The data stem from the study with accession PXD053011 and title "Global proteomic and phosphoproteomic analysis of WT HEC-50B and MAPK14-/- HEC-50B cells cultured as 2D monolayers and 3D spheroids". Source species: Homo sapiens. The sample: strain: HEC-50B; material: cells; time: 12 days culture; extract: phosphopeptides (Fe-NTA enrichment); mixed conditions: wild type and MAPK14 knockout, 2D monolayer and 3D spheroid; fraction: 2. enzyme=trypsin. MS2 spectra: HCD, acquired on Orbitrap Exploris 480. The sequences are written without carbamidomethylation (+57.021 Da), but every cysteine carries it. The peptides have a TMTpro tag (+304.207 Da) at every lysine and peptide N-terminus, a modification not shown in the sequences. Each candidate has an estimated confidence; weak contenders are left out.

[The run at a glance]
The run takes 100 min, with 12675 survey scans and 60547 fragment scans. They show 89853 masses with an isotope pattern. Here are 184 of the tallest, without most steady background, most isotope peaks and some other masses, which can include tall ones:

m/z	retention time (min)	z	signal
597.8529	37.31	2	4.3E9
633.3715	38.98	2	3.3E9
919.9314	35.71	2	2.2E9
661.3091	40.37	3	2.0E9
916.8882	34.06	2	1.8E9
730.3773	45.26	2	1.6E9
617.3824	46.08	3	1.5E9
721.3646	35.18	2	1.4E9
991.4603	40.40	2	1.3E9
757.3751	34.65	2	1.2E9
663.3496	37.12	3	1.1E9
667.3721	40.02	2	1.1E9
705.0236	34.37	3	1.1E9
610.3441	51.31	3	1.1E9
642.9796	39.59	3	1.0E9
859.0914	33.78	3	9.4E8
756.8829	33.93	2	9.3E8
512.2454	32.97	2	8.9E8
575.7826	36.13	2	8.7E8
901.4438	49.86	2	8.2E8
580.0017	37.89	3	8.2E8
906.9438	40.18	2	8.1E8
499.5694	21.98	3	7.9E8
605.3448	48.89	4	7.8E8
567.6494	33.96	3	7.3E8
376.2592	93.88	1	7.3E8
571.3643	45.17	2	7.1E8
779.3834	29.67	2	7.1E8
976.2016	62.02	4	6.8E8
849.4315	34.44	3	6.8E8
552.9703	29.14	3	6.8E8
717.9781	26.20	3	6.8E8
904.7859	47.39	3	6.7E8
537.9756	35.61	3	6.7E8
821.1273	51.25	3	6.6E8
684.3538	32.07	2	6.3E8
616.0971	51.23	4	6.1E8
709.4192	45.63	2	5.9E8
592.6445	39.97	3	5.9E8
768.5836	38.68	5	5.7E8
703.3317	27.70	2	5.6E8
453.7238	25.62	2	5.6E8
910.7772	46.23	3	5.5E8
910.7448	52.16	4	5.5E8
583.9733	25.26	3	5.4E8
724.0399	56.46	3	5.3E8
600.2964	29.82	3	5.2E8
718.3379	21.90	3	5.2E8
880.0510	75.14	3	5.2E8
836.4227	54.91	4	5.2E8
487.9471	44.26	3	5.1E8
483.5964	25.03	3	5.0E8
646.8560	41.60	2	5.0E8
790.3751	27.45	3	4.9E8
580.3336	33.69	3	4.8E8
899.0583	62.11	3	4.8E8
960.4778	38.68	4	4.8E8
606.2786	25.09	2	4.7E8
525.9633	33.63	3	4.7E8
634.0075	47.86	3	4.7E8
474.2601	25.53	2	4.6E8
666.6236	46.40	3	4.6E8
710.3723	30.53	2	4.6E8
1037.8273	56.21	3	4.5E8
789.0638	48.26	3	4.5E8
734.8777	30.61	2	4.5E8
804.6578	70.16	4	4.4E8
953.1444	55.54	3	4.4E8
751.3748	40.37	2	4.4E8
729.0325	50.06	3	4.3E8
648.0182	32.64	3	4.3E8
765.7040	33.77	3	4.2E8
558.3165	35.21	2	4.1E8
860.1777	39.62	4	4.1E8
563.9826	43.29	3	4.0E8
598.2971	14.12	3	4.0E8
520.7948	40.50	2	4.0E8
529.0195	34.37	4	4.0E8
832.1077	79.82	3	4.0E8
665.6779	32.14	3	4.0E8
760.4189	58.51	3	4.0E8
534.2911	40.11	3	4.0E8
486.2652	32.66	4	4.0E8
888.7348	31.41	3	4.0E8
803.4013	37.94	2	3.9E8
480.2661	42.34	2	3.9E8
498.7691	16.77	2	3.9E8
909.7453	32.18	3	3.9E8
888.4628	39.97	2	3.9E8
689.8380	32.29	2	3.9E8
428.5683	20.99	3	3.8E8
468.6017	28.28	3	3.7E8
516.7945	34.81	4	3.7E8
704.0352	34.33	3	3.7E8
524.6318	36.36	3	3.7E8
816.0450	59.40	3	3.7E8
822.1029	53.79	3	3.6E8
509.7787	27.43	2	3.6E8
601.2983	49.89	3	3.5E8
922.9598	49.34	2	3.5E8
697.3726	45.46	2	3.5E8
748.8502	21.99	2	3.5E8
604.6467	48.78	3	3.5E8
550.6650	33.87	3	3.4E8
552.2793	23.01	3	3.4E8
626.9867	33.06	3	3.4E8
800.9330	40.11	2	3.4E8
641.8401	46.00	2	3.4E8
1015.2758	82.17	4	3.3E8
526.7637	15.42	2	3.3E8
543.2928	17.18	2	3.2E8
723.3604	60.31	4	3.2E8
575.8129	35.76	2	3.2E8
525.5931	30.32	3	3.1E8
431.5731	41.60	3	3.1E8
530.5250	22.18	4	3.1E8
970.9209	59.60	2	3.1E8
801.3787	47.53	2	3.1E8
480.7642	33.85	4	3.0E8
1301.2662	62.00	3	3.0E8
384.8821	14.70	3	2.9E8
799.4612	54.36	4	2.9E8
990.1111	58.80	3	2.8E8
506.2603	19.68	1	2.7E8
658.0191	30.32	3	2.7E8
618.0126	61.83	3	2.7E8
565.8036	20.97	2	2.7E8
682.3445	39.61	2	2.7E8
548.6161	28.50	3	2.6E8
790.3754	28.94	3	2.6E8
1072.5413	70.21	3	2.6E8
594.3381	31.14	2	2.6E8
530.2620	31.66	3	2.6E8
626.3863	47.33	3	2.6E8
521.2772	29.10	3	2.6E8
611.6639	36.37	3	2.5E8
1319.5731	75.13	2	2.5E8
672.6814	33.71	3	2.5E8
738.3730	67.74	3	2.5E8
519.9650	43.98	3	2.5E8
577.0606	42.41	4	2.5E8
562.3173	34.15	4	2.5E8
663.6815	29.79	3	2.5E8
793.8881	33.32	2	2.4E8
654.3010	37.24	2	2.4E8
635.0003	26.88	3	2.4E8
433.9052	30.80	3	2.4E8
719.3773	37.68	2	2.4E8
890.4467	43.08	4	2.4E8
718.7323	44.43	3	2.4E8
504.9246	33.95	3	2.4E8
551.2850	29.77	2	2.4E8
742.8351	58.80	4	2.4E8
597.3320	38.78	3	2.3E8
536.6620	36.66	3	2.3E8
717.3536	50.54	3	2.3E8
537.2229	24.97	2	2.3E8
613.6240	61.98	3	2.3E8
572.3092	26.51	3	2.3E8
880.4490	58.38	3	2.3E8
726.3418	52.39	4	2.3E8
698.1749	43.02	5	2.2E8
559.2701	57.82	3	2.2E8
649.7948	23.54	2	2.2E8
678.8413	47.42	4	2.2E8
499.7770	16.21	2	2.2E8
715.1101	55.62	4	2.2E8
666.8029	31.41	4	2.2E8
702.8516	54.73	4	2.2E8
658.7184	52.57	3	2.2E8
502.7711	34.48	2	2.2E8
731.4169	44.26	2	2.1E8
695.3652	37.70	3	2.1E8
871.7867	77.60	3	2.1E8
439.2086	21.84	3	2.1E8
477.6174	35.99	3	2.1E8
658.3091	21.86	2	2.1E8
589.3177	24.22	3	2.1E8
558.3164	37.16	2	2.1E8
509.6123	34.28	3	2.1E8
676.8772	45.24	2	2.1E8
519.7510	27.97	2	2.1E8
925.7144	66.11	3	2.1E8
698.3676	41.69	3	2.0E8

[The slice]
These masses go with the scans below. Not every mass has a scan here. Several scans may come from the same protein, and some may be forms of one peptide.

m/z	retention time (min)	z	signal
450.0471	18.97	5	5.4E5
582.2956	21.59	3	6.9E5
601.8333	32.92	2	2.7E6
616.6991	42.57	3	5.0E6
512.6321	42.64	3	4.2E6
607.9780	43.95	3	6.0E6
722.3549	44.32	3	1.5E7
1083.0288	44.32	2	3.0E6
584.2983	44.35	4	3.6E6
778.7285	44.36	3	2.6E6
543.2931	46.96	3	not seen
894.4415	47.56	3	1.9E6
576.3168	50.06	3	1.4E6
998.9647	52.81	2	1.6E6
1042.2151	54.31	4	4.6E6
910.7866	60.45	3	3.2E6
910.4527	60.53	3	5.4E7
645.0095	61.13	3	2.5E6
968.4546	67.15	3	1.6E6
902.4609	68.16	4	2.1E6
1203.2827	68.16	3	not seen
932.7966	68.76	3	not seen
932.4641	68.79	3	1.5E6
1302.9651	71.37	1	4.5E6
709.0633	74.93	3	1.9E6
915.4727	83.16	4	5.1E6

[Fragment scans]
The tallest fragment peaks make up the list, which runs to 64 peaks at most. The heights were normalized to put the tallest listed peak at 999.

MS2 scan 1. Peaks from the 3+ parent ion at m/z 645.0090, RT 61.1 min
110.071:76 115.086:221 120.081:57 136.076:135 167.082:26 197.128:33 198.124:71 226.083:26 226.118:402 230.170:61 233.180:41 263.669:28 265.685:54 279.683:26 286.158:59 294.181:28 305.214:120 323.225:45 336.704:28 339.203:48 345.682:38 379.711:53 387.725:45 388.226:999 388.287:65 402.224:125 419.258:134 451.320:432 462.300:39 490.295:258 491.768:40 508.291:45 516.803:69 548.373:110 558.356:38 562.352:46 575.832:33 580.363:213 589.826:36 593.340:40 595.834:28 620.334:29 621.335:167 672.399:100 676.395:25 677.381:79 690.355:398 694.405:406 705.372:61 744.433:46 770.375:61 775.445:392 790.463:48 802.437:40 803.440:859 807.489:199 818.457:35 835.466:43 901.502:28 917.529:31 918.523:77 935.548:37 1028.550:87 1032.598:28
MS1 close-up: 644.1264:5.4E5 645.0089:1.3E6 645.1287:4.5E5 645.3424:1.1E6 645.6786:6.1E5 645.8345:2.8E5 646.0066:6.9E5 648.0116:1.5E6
Best match: NAMS(+79.97)LPQLNEK
Confidence: almost certain
Runners-up: nothing close
Peak labels: 803.440 (b5-H3PO4), 451.320 (y1), 694.405 (y3), 226.118 (PQ internal), 690.355 (b4-H3PO4), 490.295 (b2), 580.363 (y2), 807.489 (y4), 621.335 (b3), 419.258 (b1), 305.214 (cleaved tag), 1028.550 (b7-H3PO4), 677.381 (y3-NH3), 918.523 (y5-NH3), 198.124 (PQ-CO internal), 516.803 (y6++), 339.203 (LPQ internal), 790.463 (y4-NH3), 562.352 (y2-H2O), 508.291 (y6-NH3++), 593.340 (a3), 462.300 (a2), 935.548 (y5), 917.529 (y5-H2O), 1032.598 (y6), 676.395 (y3-H2O)

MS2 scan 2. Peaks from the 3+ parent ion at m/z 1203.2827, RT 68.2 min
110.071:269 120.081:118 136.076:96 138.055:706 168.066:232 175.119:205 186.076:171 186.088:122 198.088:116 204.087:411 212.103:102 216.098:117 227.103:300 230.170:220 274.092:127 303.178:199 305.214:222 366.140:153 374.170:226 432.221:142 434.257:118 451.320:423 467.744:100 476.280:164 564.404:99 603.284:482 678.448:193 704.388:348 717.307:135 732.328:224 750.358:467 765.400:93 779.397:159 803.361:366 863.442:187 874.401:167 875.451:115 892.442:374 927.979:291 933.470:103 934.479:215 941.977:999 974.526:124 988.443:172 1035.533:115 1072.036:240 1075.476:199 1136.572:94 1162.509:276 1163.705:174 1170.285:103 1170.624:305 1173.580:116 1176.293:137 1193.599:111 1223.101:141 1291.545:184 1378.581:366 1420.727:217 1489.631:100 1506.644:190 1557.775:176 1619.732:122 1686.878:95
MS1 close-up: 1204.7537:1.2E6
Best match: GNIDGNVSCSENLVANTARS(+79.97)PQFINLK via the M+1 peak
Confidence: about even
Runners-up: GNIDGNVS(+79.97)CSENLVANTARSPQFINLK via the M+1 peak, less likely; GNIDGNVSCS(+79.97)ENLVANTARSPQFINLK via the M+1 peak, less likely
Localization is not certain.
Peak labels under the best match: 451.320 (y1), 704.388 (b4), 1170.624 (p-H3PO4+++ iso1), 305.214 (cleaved tag), 678.448 (y3), 1557.775 (y25-NH3++), 1163.705 (y7), 476.280 (b2), 974.526 (b7), 120.081 (immonium F), 1173.580 (b20-H3PO4++), 875.451 (b6), 1170.285 (p-H3PO4+++), 564.404 (y2)

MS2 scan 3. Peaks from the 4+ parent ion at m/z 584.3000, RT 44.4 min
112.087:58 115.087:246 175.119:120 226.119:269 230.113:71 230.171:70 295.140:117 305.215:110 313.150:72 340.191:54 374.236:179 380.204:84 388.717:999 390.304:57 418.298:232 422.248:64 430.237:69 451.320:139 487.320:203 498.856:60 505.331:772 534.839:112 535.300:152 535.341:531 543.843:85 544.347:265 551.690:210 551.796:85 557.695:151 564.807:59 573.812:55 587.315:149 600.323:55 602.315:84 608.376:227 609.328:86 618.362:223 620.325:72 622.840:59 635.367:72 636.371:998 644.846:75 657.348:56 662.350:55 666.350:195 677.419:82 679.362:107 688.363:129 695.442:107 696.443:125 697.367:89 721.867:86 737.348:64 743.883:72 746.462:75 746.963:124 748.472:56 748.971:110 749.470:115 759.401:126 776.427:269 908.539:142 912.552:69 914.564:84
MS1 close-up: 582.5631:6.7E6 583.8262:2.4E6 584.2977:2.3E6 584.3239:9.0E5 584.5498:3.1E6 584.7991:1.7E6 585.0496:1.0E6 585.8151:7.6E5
Best match: LSMPQSAAVSTT(+79.97)PPHNRR
Confidence: highly likely
Runners-up: LSMPQSAAVS(+79.97)TTPPHNRR, less likely
Localization is not certain.
Peak labels under the best match: 388.717 (y6++), 636.371 (b3), 505.331 (b2), 776.427 (y6), 226.119 (PQ internal), 418.298 (b1), 608.376 (a3), 618.362 (b3-H2O), 487.320 (b2-H2O), 688.363 (y13-H3PO4++), 759.401 (y6-NH3), 175.119 (y1), 295.140 (PQS-H2O internal), 305.215 (cleaved tag), 609.328 (y11-H3PO4++), 380.204 (y6-NH3++), 602.315 (PPHNR internal), 644.846 (y12-H3PO4++), 313.150 (PQS internal), 230.113 (SAA internal), 430.237 (y7-H3PO4++), 737.348 (y13++), 112.087 (immonium R-NH3), 390.304 (a1), 662.350 (y5-NH3), 573.812 (y10-H3PO4++), 340.191 (y5++)

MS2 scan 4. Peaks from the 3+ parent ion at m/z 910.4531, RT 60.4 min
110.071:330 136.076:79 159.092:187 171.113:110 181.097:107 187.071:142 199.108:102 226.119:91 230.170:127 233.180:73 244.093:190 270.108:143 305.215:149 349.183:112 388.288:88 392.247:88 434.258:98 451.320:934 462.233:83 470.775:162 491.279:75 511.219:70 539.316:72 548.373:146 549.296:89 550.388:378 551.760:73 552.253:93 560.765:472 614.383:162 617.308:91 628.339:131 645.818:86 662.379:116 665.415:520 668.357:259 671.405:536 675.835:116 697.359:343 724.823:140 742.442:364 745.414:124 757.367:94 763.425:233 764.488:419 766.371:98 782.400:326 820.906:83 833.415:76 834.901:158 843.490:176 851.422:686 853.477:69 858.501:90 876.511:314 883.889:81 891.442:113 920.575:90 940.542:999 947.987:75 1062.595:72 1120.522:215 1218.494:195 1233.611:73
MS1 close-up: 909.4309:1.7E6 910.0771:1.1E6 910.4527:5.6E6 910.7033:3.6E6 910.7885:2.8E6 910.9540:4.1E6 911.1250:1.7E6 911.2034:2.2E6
Best match: SFENS(+79.97)PGDLGNSSLPTAGYK
Confidence: almost certain
Runners-up: nothing close
Peak labels: 940.542 (y6), 451.320 (y1), 851.422 (b5-H3PO4), 671.405 (y3), 742.442 (y4), 782.400 (b4), 668.357 (b3), 1120.522 (b8-H3PO4), 1218.494 (b8), 244.093 (EN internal), 843.490 (y5), 614.383 (y2), 470.775 (y6++), 305.215 (cleaved tag), 270.108 (PGD internal), 171.113 (LG internal), 181.097 (PT-H2O internal), 199.108 (PT internal), 392.247 (b1), 136.076 (immonium Y), 1233.611 (b9-H3PO4), 539.316 (b2)

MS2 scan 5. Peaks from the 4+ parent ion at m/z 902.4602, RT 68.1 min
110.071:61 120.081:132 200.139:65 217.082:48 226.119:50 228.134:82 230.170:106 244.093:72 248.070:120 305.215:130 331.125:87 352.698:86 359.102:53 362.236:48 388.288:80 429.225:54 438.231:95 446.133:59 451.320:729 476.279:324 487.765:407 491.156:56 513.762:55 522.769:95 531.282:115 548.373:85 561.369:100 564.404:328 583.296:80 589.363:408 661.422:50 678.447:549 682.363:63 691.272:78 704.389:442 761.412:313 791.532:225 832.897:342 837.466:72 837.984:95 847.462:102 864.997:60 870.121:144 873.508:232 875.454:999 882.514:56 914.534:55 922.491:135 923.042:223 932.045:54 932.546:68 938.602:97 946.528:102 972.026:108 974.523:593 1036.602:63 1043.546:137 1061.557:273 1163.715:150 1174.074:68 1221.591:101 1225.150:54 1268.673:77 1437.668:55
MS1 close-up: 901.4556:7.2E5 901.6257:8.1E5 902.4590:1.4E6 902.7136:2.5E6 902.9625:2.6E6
Best match: GNIDGNVSCSENLVANTARS(+79.97)PQFINLK
Confidence: highly likely
Runners-up: GNIDGNVSCSENLVANT(+79.97)ARSPQFINLK, less likely
Localization is not certain.
Peak labels under the best match: 875.454 (b6), 451.320 (y1), 974.523 (b7), 678.447 (y3), 704.389 (b4), 589.363 (b3), 564.404 (y2), 476.279 (b2), 761.412 (b5), 1061.557 (b8), 873.508 (y13-H3PO4++), 791.532 (y4), 923.042 (y14-H3PO4++), 1163.715 (y7), 1043.546 (b8-H2O), 922.491 (y13++), 120.081 (immonium F), 305.215 (cleaved tag), 248.070 (SC internal), 972.026 (y14++), 946.528 (a7), 847.462 (a6), 1221.591 (b9), 561.369 (a3), 938.602 (y5), 837.984 (y12-H3PO4++), 331.125 (SEN internal), 228.134 (NI internal), 244.093 (EN internal), 200.139 (NI-CO internal), 1036.602 (y16-H3PO4++), 491.156 (CSEN internal), 1437.668 (b11), 661.422 (y3-NH3), 226.119 (PQ internal), 362.236 (b1), 217.082 (SE internal)

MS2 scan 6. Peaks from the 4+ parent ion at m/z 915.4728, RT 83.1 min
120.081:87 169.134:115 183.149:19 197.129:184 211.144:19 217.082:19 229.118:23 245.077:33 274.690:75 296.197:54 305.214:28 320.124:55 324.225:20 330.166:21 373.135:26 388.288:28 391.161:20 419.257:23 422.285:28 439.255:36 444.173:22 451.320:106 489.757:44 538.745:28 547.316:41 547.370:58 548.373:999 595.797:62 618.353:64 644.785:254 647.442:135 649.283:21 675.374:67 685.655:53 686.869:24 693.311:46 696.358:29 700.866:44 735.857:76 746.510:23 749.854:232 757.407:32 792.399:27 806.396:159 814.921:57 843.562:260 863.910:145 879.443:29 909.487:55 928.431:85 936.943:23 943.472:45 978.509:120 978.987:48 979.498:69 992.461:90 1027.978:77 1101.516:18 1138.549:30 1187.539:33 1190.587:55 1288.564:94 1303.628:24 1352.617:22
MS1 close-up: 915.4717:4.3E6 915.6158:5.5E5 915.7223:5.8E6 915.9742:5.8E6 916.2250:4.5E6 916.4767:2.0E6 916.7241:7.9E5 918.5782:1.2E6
Best match: NGAAGPHS(+79.97)PDPLLDEQAFGDLTDLPVVPK
Confidence: almost certain
Runners-up: nothing close
Peak labels: 548.373 (y2), 843.562 (y5), 644.785 (b10++), 749.854 (b12++), 197.129 (PV internal), 806.396 (b13++), 863.910 (b14++), 647.442 (y3), 978.509 (b8-H3PO4), 169.134 (PV-CO internal), 451.320 (y1), 1288.564 (b10), 992.461 (b16++), 120.081 (immonium F), 928.431 (b15++), 1027.978 (b17++), 274.690 (y2++), 675.374 (b5), 618.353 (b4), 595.797 (b10-H3PO4++), 814.921 (b14-H3PO4++), 320.124 (FGD internal), 909.487 (b7), 1190.587 (b10-H3PO4), 296.197 (PVV internal), 978.987 (b17-H3PO4++), 693.311 (b11++), 943.472 (b16-H3PO4++), 700.866 (b12-H3PO4++), 489.757 (b8-H3PO4++), 547.316 (b3), 439.255 (DPLL internal), 245.077 (DE internal), 1187.539 (b20++), 757.407 (b13-H3PO4++), 1138.549 (b20-H3PO4++), 696.358 (PLLDEQ internal), 879.443 (b15-H3PO4++), 538.745 (b8++), 422.285 (y5++), 305.214 (cleaved tag), 373.135 (DEQ internal), 419.257 (b1), 229.118 (LD internal), 746.510 (y4), 444.173 (DEQA internal), 330.166 (DLT internal), 391.161 (AFGD internal), 324.225 (y3++), 183.149 (PL-CO internal), 217.082 (TD internal), 211.144 (PL internal), 1101.516 (b18++)

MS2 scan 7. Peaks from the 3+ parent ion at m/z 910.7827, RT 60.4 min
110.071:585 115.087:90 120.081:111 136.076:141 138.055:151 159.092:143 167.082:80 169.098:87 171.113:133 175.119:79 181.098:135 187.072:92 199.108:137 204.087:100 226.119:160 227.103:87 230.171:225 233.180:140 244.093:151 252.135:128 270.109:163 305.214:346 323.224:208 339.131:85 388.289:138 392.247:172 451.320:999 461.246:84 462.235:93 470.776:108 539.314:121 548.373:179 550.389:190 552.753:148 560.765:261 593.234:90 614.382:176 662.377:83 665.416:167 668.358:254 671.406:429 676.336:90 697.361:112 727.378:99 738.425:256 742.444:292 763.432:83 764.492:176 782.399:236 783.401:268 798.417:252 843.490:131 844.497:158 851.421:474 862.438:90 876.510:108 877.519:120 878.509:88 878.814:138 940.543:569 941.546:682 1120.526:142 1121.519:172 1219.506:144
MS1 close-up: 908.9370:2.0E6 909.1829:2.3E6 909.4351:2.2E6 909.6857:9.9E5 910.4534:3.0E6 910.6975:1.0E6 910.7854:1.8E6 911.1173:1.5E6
Best match: SFENS(+79.97)PGDLGNSSLPTAGYK via the M+1 peak
Confidence: almost certain
Runners-up: nothing close
Peak labels: 451.320 (y1), 941.546 (y6 iso1), 940.543 (y6), 851.421 (b5-H3PO4), 671.406 (y3), 305.214 (cleaved tag), 742.444 (y4), 783.401 (b4 iso1), 668.358 (b3), 782.399 (b4), 614.382 (y2), 392.247 (b1), 1121.519 (b8-H3PO4 iso1), 270.109 (PGD internal), 844.497 (y5 iso1), 1120.526 (b8-H3PO4), 136.076 (immonium Y), 843.490 (y5), 539.314 (b2), 120.081 (immonium F), 470.776 (y6++)

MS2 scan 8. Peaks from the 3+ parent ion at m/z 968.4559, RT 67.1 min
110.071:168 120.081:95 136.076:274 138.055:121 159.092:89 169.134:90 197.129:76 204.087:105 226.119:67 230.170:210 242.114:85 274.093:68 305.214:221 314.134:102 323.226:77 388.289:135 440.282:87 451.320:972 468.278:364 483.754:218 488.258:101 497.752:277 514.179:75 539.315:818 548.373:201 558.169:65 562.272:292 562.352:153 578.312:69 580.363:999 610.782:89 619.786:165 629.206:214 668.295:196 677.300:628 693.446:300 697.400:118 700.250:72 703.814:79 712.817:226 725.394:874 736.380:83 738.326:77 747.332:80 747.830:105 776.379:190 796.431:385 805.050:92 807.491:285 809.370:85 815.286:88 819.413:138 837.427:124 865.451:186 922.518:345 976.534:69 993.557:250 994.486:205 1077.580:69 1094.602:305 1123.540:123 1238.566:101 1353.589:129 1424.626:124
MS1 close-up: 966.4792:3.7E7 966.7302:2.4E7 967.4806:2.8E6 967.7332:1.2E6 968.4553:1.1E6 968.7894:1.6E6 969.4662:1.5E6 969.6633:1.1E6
Best match: YAWAS(+79.97)EEDDASSLTADNLEK
Confidence: almost certain
Runners-up: nothing close
Peak labels: 580.363 (y2), 451.320 (y1), 725.394 (b3), 539.315 (b2), 796.431 (b4), 468.278 (b1), 922.518 (y5), 1094.602 (y7), 693.446 (y3), 807.491 (y4), 136.076 (immonium Y), 993.557 (y6), 305.214 (cleaved tag), 994.486 (b6-H3PO4), 865.451 (b5-H3PO4), 562.352 (y2-H2O), 1353.589 (b9-H3PO4), 1424.626 (b10-H3PO4), 1123.540 (b7-H3PO4), 697.400 (a3), 1238.566 (b8-H3PO4), 159.092 (immonium W), 440.282 (a1), 1077.580 (y7-NH3), 976.534 (y6-NH3)

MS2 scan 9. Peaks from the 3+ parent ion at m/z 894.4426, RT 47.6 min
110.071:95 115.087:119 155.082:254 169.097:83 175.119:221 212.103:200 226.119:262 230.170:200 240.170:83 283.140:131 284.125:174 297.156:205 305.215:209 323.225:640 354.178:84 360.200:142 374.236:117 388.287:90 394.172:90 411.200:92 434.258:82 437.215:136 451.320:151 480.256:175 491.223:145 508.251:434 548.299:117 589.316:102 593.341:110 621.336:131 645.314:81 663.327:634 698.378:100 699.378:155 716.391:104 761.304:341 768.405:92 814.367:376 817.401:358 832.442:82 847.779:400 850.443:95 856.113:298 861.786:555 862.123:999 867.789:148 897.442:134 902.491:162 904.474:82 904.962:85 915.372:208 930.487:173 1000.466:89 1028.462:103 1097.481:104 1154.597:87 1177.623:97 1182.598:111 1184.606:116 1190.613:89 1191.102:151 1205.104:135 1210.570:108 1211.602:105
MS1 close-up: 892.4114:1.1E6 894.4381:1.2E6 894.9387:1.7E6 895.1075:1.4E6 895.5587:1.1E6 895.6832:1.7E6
Best match: EQAAAELEEVRRES(+79.97)PIEGQR
Confidence: more likely than not
Runners-up: nothing close
Peak labels: 862.123 (p-H3PO4+++ iso1), 861.786 (p-H3PO4+++), 175.119 (y1), 305.215 (cleaved tag), 699.378 (y6), 360.200 (y3), 897.442 (y8-H3PO4), 768.405 (y7-H3PO4), 904.962 (y15-H3PO4++), 434.258 (b1), 904.474 (b6), 645.314 (y10-H2O++)

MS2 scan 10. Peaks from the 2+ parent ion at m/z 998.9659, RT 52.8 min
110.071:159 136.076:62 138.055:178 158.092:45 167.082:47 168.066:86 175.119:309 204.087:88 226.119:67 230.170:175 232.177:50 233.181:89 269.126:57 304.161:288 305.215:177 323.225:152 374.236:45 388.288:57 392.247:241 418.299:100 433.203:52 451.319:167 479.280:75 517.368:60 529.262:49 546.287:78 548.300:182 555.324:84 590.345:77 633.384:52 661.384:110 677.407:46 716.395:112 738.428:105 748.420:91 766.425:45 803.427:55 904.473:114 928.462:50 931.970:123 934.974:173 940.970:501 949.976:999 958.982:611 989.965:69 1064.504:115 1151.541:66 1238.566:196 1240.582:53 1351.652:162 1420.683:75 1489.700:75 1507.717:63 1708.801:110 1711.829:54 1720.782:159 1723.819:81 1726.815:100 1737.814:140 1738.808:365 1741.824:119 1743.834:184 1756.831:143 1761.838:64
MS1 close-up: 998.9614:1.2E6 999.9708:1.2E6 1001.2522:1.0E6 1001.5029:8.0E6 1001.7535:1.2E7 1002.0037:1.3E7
Best match: SSS(+79.97)LSSCTSGILEER
Confidence: almost certain
Runners-up: nothing close
Peak labels: 949.976 (p-H3PO4++), 175.119 (y1), 304.161 (y2), 392.247 (b1), 1238.566 (y11), 548.300 (b3-H3PO4), 305.215 (cleaved tag), 1351.652 (y12), 1064.504 (y9), 904.473 (y8), 716.395 (y6), 661.384 (b4-H3PO4), 748.420 (b5-H3PO4), 546.287 (y4), 479.280 (b2), 1420.683 (y13-H3PO4), 989.965 (p-H2O++), 1151.541 (y10), 1507.717 (y14-H3PO4), 803.427 (y7), 1240.582 (b10-H3PO4), 433.203 (y3), 529.262 (y4-NH3), 158.092 (y1-NH3)

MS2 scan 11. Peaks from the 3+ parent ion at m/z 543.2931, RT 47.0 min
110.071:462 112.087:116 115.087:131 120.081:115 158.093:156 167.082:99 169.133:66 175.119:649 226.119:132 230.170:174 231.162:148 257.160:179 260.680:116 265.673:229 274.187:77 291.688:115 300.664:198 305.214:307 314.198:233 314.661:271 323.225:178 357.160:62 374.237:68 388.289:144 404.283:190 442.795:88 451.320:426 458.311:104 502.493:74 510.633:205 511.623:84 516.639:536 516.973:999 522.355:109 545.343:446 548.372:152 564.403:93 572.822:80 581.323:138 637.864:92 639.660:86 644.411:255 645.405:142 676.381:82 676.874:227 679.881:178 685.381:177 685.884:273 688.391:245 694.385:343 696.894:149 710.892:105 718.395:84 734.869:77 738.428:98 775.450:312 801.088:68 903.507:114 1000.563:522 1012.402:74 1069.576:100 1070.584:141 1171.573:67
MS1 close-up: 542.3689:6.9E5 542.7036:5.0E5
Best match: RS(+79.97)PQMVSAIVR
Confidence: almost certain
Runners-up: nothing close
Peak labels: 175.119 (y1), 1000.563 (y9), 545.343 (y5), 775.450 (y7), 305.214 (cleaved tag), 314.661 (b2++), 644.411 (y6), 314.198 (b3-H3PO4++), 265.673 (b2-H3PO4++), 510.633 (p-H3PO4+++), 257.160 (y2-NH3), 158.093 (y1-NH3), 231.162 (b1++), 112.087 (immonium R-NH3), 903.507 (y8), 458.311 (y4), 1069.576 (y10-H3PO4), 274.187 (y2), 357.160 (PQM internal)

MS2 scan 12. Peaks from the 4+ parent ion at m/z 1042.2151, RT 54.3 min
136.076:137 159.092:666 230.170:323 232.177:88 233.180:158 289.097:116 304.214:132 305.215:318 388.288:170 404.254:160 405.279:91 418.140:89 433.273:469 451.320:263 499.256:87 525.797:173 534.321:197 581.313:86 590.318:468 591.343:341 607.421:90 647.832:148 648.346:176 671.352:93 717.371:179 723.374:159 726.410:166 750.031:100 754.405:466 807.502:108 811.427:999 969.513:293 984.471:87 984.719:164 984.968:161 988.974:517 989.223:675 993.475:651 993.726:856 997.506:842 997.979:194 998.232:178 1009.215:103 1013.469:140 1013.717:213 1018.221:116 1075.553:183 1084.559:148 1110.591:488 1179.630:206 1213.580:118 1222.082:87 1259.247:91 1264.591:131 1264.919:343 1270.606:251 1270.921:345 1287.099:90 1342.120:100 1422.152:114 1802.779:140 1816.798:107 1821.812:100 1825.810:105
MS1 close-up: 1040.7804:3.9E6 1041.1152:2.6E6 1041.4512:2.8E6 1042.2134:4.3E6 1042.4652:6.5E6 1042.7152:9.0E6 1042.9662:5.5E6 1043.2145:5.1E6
Best match: QTGYGWICQECDSSS(+79.97)S(+79.97)KEDENEAERK
Confidence: less likely
Runners-up: QTGYGWICQECDSS(+79.97)S(+79.97)SKEDENEAERK, less likely; QTGYGWICQECDS(+79.97)S(+79.97)SSKEDENEAERK, less likely; QTGYGWICQECDS(+79.97)SS(+79.97)SKEDENEAERK, less likely
Localization is not certain.
Peak labels under the best match: 811.427 (b5), 997.506 (b6), 159.092 (immonium W), 1110.591 (b7), 433.273 (b1), 590.318 (y7++), 754.405 (b4), 591.343 (b3), 305.215 (cleaved tag), 969.513 (a6), 451.320 (y1), 1179.630 (y7), 534.321 (b2), 525.797 (y6++), 726.410 (a4), 404.254 (y4++), 647.832 (y8++), 1802.779 (b12), 136.076 (immonium Y), 304.214 (y2++), 289.097 (CQ internal), 807.502 (y4), 405.279 (a1), 607.421 (y2), 418.140 (CQE internal), 581.313 (y7-H2O++)

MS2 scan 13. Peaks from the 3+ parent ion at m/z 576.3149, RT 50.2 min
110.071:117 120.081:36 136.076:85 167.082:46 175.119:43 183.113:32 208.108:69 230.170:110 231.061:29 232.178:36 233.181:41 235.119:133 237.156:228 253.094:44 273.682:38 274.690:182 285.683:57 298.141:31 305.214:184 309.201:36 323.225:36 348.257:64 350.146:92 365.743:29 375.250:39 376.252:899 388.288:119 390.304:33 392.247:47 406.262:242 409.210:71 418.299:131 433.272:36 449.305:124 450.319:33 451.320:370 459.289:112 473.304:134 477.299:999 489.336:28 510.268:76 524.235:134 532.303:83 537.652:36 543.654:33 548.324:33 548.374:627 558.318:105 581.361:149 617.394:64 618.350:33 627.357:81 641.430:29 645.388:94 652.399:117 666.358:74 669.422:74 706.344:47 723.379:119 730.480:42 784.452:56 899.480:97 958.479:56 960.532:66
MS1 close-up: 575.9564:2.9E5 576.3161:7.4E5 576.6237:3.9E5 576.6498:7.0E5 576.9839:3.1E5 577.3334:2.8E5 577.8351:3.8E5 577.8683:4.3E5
Best match: APPVDDLS(+79.97)PK
Confidence: almost certain
Runners-up: nothing close
Peak labels: 376.252 (b1), 548.374 (y2), 451.320 (y1), 305.214 (cleaved tag), 274.690 (y2++), 524.235 (PPVDD internal), 473.304 (b2), 899.480 (b6), 627.357 (y9-H3PO4++), 669.422 (b4), 409.210 (PPVD internal), 960.532 (y6-H3PO4), 348.257 (a1), 617.394 (y3-H3PO4), 784.452 (b5), 730.480 (y4-H3PO4), 309.201 (y3-H3PO4++), 543.654 (p-H3PO4+++), 641.430 (a4), 365.743 (y4-H3PO4++)

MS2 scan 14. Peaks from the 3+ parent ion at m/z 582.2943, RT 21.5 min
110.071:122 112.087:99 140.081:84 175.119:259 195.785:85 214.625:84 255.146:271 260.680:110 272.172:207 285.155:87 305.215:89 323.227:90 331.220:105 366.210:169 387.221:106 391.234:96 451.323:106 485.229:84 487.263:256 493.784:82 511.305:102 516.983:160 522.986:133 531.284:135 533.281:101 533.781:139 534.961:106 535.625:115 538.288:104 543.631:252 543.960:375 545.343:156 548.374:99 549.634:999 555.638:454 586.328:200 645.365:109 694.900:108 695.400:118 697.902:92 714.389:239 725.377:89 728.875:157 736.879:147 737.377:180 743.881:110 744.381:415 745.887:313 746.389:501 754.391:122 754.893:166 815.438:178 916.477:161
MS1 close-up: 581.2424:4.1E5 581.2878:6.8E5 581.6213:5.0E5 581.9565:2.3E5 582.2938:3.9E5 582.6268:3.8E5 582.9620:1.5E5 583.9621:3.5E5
Best match: RSNS(+79.97)TTQVSQPR
Confidence: highly likely
Runners-up: nothing close
Peak labels: 549.634 (p-H3PO4+++), 255.146 (y2-NH3), 175.119 (y1), 487.263 (y4), 714.389 (y6), 272.172 (y2), 586.328 (y5), 815.438 (y7), 366.210 (b4-H3PO4++), 916.477 (y8), 531.284 (b7-H3PO4++), 645.365 (b3-NH3), 112.087 (immonium R-NH3), 305.215 (cleaved tag), 285.155 (y5-NH3++)

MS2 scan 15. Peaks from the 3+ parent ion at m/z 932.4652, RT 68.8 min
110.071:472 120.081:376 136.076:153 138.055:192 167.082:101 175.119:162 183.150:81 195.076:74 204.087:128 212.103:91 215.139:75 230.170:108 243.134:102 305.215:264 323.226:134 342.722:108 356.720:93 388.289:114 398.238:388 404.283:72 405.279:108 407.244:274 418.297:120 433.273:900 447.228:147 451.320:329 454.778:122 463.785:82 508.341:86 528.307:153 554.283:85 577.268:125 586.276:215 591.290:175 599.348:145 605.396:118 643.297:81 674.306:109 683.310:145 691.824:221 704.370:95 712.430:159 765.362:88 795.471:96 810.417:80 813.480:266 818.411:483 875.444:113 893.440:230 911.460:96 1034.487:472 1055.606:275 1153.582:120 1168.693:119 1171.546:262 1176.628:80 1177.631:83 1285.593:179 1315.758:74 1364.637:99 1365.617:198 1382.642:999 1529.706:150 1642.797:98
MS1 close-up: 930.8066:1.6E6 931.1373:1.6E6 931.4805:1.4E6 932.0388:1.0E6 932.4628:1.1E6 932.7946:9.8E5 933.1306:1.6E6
Best match: QPS(+79.97)LTLELFPNHTDNLNSSQR
Confidence: almost certain
Runners-up: nothing close
Peak labels: 1382.642 (y12), 433.273 (b1), 818.411 (y7), 110.071 (immonium H), 1034.487 (y9), 120.081 (immonium F), 1055.606 (b7-H3PO4), 813.480 (b5-H3PO4), 305.215 (cleaved tag), 1171.546 (y10), 893.440 (b5-H2O), 691.824 (y12++), 586.276 (y10++), 1365.617 (y12-NH3), 1285.593 (y11), 591.290 (y5), 175.119 (y1), 712.430 (b4-H3PO4), 1529.706 (y13), 683.310 (y12-NH3++), 599.348 (b3-H3PO4), 577.268 (y10-H2O++), 1153.582 (b7), 1168.693 (b8-H3PO4), 405.279 (a1), 243.134 (LE internal), 1364.637 (y12-H2O), 1642.797 (y14), 911.460 (b5), 704.370 (y6), 212.103 (PN internal), 765.362 (y13++), 643.297 (y11++), 810.417 (b4), 215.139 (LT internal), 1315.758 (b9-H3PO4)

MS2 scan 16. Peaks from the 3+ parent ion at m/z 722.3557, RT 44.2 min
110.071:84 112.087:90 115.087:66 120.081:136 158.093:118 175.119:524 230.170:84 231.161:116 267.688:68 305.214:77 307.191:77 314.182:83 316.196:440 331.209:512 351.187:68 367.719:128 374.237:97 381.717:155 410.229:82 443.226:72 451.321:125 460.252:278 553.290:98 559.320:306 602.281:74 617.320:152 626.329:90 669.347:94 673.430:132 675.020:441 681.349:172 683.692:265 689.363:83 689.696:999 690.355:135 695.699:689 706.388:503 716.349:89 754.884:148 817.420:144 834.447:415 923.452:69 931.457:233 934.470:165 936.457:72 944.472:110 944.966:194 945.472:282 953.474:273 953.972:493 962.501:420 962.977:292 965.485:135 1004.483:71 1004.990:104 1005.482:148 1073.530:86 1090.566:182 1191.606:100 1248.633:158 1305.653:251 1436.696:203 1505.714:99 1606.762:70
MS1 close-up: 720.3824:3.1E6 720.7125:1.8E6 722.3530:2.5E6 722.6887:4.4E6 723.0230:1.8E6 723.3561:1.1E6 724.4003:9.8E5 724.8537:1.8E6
Best match: RTS(+79.97)MGGTQQQFVEGVR
Confidence: highly likely
Runners-up: nothing close
Peak labels: 689.696 (p-H3PO4+++), 175.119 (y1), 331.209 (y3), 706.388 (y6), 316.196 (b3-H3PO4++), 962.501 (y8), 834.447 (y7), 559.320 (y5), 945.472 (y8-NH3), 460.252 (y4), 1305.653 (y12), 1436.696 (y13), 1090.566 (y9), 681.349 (b10-H3PO4++), 1248.633 (y11), 381.717 (b4-H3PO4++), 617.320 (b9-H3PO4++), 754.884 (b11-H3PO4++), 817.420 (y7-NH3), 120.081 (immonium F), 158.093 (y1-NH3), 231.161 (b1++), 1191.606 (y10), 1505.714 (y14-H3PO4), 553.290 (b8-H3PO4++), 112.087 (immonium R-NH3), 716.349 (p-H2O+++), 1073.530 (y9-NH3), 314.182 (y3-NH3), 689.363 (y6-NH3), 410.229 (b5-H3PO4++), 305.214 (cleaved tag), 602.281 (b8++), 443.226 (y4-NH3)

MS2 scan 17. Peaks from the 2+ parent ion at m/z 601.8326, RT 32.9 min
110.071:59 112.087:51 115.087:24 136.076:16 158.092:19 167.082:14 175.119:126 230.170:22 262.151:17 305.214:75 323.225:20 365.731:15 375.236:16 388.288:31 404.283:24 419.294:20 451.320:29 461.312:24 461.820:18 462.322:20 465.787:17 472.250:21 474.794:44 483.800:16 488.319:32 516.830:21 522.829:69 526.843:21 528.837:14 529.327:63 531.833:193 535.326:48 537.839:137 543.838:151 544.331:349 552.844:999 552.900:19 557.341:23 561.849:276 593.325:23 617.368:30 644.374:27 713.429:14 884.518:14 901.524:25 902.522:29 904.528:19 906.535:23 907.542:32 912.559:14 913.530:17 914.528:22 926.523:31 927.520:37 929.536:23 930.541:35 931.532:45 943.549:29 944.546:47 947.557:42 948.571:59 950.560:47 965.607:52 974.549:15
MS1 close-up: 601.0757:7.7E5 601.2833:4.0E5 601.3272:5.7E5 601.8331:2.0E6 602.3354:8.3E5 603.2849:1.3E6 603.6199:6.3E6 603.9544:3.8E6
Best match: RSS(+79.97)LLSR
Confidence: more likely than not
Runners-up: RS(+79.97)SLLSR, less likely
Localization is not certain.
Peak labels under the best match: 552.844 (p-H3PO4++), 175.119 (y1), 305.214 (cleaved tag), 112.087 (immonium R-NH3), 488.319 (y4), 617.368 (b3-H3PO4), 644.374 (y6-H3PO4), 461.312 (b1), 593.325 (p-NH3++), 557.341 (y5-H3PO4), 158.092 (y1-NH3), 465.787 (b6-H3PO4++), 262.151 (y2), 375.236 (y3), 365.731 (b4-H3PO4++)

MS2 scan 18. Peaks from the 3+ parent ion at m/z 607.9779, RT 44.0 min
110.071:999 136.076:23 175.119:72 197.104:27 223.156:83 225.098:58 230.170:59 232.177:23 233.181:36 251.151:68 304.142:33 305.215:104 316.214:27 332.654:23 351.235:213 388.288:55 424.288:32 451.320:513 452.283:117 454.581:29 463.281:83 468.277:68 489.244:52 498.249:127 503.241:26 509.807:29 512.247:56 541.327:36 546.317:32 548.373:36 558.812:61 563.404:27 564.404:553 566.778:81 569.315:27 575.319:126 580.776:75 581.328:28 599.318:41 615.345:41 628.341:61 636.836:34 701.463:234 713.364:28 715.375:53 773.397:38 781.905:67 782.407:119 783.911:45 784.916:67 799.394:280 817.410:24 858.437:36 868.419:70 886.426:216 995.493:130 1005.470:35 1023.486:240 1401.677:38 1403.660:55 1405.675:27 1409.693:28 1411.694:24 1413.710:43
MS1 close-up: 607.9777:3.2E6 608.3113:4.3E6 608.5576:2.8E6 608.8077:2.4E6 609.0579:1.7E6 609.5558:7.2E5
Best match: FYS(+79.97)DSHHLK
Confidence: highly likely
Runners-up: FYSDS(+79.97)HHLK, less likely
Localization is not certain.
Peak labels under the best match: 110.071 (immonium H), 564.404 (y2), 451.320 (y1), 799.394 (b4-H3PO4), 1023.486 (b6-H3PO4), 701.463 (y3), 886.426 (b5-H3PO4), 351.235 (y3++), 575.319 (p-H3PO4+++), 452.283 (b1), 305.215 (cleaved tag), 223.156 (HL-CO internal), 463.281 (y5++), 580.776 (b7-H3PO4++), 251.151 (HL internal), 225.098 (SH internal), 512.247 (b6-H3PO4++), 615.345 (b2), 636.836 (y8-H3PO4++), 424.288 (a1), 197.104 (SH-CO internal), 136.076 (immonium Y)

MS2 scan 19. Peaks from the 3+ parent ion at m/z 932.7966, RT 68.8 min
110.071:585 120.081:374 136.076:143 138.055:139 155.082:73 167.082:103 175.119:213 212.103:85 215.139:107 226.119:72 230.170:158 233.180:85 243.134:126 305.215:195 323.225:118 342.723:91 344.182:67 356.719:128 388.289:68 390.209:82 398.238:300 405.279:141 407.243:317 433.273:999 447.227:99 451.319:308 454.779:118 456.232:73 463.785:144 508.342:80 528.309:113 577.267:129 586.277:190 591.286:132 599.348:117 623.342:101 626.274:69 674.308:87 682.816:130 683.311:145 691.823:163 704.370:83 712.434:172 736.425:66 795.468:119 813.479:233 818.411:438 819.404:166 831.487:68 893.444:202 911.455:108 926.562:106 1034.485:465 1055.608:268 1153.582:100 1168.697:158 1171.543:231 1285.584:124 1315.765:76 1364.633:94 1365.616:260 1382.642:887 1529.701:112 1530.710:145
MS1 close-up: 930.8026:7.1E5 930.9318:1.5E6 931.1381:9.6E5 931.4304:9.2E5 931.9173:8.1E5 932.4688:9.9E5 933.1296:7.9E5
Best match: QPS(+79.97)LTLELFPNHTDNLNSSQR via the M+1 peak
Confidence: almost certain
Runners-up: nothing close
Peak labels: 433.273 (b1), 1382.642 (y12), 110.071 (immonium H), 1034.485 (y9), 818.411 (y7), 120.081 (immonium F), 1055.608 (b7-H3PO4), 1365.616 (y12-NH3), 813.479 (b5-H3PO4), 1171.543 (y10), 175.119 (y1), 893.444 (b5-H2O), 305.215 (cleaved tag), 586.277 (y10++), 712.434 (b4-H3PO4), 691.823 (y12++), 1168.697 (b8-H3PO4), 683.311 (y12-NH3++), 1530.710 (y13 iso1), 405.279 (a1), 591.286 (y5), 682.816 (y12-H2O++), 577.267 (y10-H2O++), 243.134 (LE internal), 1285.584 (y11), 599.348 (b3-H3PO4), 1529.701 (y13), 911.455 (b5), 215.139 (LT internal), 926.562 (b6-H3PO4), 1153.582 (b7), 1364.633 (y12-H2O), 212.103 (PN internal), 704.370 (y6), 390.209 (y3), 1315.765 (b9-H3PO4), 344.182 (TLE internal)

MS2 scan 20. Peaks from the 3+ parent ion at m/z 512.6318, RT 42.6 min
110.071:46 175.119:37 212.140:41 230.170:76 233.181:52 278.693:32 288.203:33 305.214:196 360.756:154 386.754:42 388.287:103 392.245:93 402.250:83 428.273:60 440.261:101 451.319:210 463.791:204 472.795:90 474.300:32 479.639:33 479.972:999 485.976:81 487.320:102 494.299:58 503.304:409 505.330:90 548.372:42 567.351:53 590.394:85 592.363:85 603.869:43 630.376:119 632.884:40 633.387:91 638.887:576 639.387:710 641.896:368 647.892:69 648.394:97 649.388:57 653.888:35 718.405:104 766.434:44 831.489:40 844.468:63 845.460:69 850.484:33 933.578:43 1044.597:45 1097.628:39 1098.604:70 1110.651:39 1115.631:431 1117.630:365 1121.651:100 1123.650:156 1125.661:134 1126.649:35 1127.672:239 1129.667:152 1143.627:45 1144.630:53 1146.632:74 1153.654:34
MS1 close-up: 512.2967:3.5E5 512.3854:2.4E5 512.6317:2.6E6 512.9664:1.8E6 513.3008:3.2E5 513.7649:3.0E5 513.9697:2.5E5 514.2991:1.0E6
Best match: SLSGS(+79.97)LRK
Confidence: highly likely
Runners-up: nothing close
Peak labels: 479.972 (p-H3PO4+++), 451.319 (y1), 305.214 (cleaved tag), 360.756 (y3++), 718.405 (b5-H3PO4), 487.320 (b2-H2O), 392.245 (b1), 505.330 (b2), 590.394 (y2-NH3), 592.363 (b3), 494.299 (b7-H3PO4++), 649.388 (b4), 1144.630 (y7), 933.578 (y6-H3PO4), 831.489 (b6-H3PO4)

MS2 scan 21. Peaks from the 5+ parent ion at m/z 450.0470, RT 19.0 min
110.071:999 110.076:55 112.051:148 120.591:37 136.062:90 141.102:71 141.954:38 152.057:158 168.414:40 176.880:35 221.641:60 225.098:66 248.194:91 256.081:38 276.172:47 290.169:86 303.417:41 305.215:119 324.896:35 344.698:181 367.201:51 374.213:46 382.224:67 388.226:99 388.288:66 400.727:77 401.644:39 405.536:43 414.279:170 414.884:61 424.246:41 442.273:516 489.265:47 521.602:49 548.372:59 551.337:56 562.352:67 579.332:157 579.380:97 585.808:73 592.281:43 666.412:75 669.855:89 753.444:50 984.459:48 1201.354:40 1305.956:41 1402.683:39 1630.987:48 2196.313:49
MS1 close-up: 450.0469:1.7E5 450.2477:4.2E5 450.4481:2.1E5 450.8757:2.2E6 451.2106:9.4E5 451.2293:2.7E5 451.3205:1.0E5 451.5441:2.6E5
Best match: HHPAQTGHVSHSSQK
Confidence: almost certain
Runners-up: nothing close
Peak labels: 110.071 (immonium H), 442.273 (b1), 414.279 (a1), 579.332 (b2), 305.215 (cleaved tag), 579.380 (y2), 669.855 (b10-H2O++), 290.169 (b2++), 666.412 (y3), 585.808 (b8++), 562.352 (y2-NH3), 225.098 (SH internal), 221.641 (b1++), 551.337 (a2), 753.444 (y4), 489.265 (y6++), 374.213 (b4++), 592.281 (PAQTGH internal)

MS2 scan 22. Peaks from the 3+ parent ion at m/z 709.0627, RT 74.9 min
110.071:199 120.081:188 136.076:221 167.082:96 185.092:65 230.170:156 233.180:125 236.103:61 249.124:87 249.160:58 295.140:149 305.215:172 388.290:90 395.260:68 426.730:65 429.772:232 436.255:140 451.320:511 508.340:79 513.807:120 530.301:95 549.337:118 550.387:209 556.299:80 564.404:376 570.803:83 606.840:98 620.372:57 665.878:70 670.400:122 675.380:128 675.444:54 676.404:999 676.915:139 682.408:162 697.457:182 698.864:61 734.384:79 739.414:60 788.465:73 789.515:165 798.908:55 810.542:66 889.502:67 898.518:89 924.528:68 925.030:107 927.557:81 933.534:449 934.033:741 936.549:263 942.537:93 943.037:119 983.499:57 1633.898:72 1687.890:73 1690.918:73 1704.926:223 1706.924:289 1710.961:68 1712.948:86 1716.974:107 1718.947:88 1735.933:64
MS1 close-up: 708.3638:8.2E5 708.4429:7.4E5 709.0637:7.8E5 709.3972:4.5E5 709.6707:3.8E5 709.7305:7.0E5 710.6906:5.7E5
Best match: MLGS(+79.97)LRDSALFVK
Confidence: almost certain
Runners-up: nothing close
Peak labels: 676.404 (p-H3PO4+++), 451.320 (y1), 550.387 (y2), 120.081 (immonium F), 697.457 (y3), 305.215 (cleaved tag), 436.255 (b1), 676.915 (y9++), 675.380 (b4-H3PO4), 549.337 (b2), 530.301 (b7-H3PO4++), 788.465 (b5-H3PO4), 665.878 (b10-H3PO4++), 810.542 (y4), 739.414 (b11-H3PO4++), 620.372 (y8++)

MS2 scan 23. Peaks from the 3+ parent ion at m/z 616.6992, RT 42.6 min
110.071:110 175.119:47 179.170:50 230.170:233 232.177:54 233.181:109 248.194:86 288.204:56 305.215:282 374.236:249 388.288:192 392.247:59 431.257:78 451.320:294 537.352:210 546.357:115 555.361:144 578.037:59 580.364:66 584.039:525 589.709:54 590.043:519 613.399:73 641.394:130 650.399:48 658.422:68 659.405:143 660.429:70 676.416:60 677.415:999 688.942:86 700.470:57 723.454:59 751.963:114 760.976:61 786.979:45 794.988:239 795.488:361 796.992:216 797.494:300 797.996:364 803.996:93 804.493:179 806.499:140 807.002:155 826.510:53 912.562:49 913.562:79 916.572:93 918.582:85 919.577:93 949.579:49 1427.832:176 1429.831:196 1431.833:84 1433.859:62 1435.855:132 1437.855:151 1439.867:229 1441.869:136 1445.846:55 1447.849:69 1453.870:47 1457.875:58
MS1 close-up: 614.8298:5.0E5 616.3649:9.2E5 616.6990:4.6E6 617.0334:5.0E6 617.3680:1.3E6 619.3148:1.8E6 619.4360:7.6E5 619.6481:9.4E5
Best match: S(+79.97)GPIKPEK
Confidence: almost certain
Runners-up: nothing close
Peak labels: 677.415 (y3), 584.039 (p-H3PO4+++), 451.320 (y1), 305.215 (cleaved tag), 537.352 (b5-H3PO4++), 555.361 (y4++), 659.405 (y3-H2O), 641.394 (b4-H3PO4), 546.357 (y4-H2O++), 688.942 (y7++), 431.257 (b2-H3PO4), 660.429 (y6++), 580.364 (y2), 700.470 (GPIK internal), 650.399 (b7-H3PO4++)

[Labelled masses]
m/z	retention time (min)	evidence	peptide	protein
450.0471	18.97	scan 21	HHPAQTGHVSHSSQK	PHF3
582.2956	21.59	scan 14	RSNS(+79.97)TTQVSQPR	CEP131 (or a close relative)
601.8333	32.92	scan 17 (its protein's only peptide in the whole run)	RSS(+79.97)LLSR (site uncertain)	BCL2L11 (rests on one peptide)
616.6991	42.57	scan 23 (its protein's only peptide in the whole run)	S(+79.97)GPIKPEK	TDRD3 (rests on one peptide)
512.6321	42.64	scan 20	SLSGS(+79.97)LRK	-
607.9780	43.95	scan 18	FYS(+79.97)DSHHLK (site uncertain)	PHF3
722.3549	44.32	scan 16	RTS(+79.97)MGGTQQQFVEGVR	CTNNB1
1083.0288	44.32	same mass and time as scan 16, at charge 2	RTS(+79.97)MGGTQQQFVEGVR	CTNNB1
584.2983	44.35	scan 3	LSMPQSAAVSTT(+79.97)PPHNRR (site uncertain)	RALGAPB
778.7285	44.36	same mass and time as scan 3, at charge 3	LSMPQSAAVSTT(+79.97)PPHNRR (site uncertain)	RALGAPB
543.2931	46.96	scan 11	RS(+79.97)PQMVSAIVR	CTNNB1
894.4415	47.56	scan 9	EQAAAELEEVRRES(+79.97)PIEGQR (uncertain)	CCDC149, if the peptide is right
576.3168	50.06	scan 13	APPVDDLS(+79.97)PK	PHF3
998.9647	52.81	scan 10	SSS(+79.97)LSSCTSGILEER	CDC42EP4
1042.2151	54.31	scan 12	QTGYGWICQECDSSS(+79.97)S(+79.97)KEDENEAERK (only a guess)	PHF14, if the peptide is right
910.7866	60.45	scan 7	SFENS(+79.97)PGDLGNSSLPTAGYK via the M+1 peak	MLLT10
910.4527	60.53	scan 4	SFENS(+79.97)PGDLGNSSLPTAGYK	MLLT10
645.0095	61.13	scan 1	NAMS(+79.97)LPQLNEK	CDC42EP4
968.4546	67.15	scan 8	YAWAS(+79.97)EEDDASSLTADNLEK	CEP131
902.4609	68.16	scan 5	GNIDGNVSCSENLVANTARS(+79.97)PQFINLK (site uncertain)	PHF3
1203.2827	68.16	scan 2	GNIDGNVSCSENLVANTARS(+79.97)PQFINLK via the M+1 peak (site uncertain)	PHF3
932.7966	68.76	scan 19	QPS(+79.97)LTLELFPNHTDNLNSSQR via the M+1 peak	RALGAPB
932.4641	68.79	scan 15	QPS(+79.97)LTLELFPNHTDNLNSSQR	RALGAPB
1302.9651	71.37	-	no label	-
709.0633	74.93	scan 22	MLGS(+79.97)LRDSALFVK	CDC42EP4
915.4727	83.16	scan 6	NGAAGPHS(+79.97)PDPLLDEQAFGDLTDLPVVPK	CDC42EP4

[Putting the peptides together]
- Scans 1, 6, 10 and 22: 4 peptides of Cdc42 effector protein 4 (CDC42EP4, Q9H3Q1). These scans cover residues 102-125, 167-195 and 307-321 of its 356 residues.
- Scans 2, 5, 13, 18 and 21: 4 peptides of PHD finger protein 3 (PHF3, Q92576). These scans cover residues 611-625, 1126-1135, 1623-1649 and 1923-1931 of its 2039 residues.
- Scans 3, 15 and 19: 2 peptides of Ral GTPase-activating protein subunit beta (RALGAPB, Q86X10). These scans cover residues 368-385 and 1298-1318 of its 1494 residues.
- Scans 8 and 14: 2 peptides of Isoform 2 of Centrosomal protein of 131 kDa (CEP131, Q9UPN4-2). These scans cover residues 75-86 and 485-504 of its 1080 residues. 1 of the peptides could also come from a close relative.
- Scans 11 and 16: 2 peptides of Catenin beta-1 (CTNNB1, P35222). These scans cover residues 190-200 and 550-565 of its 781 residues.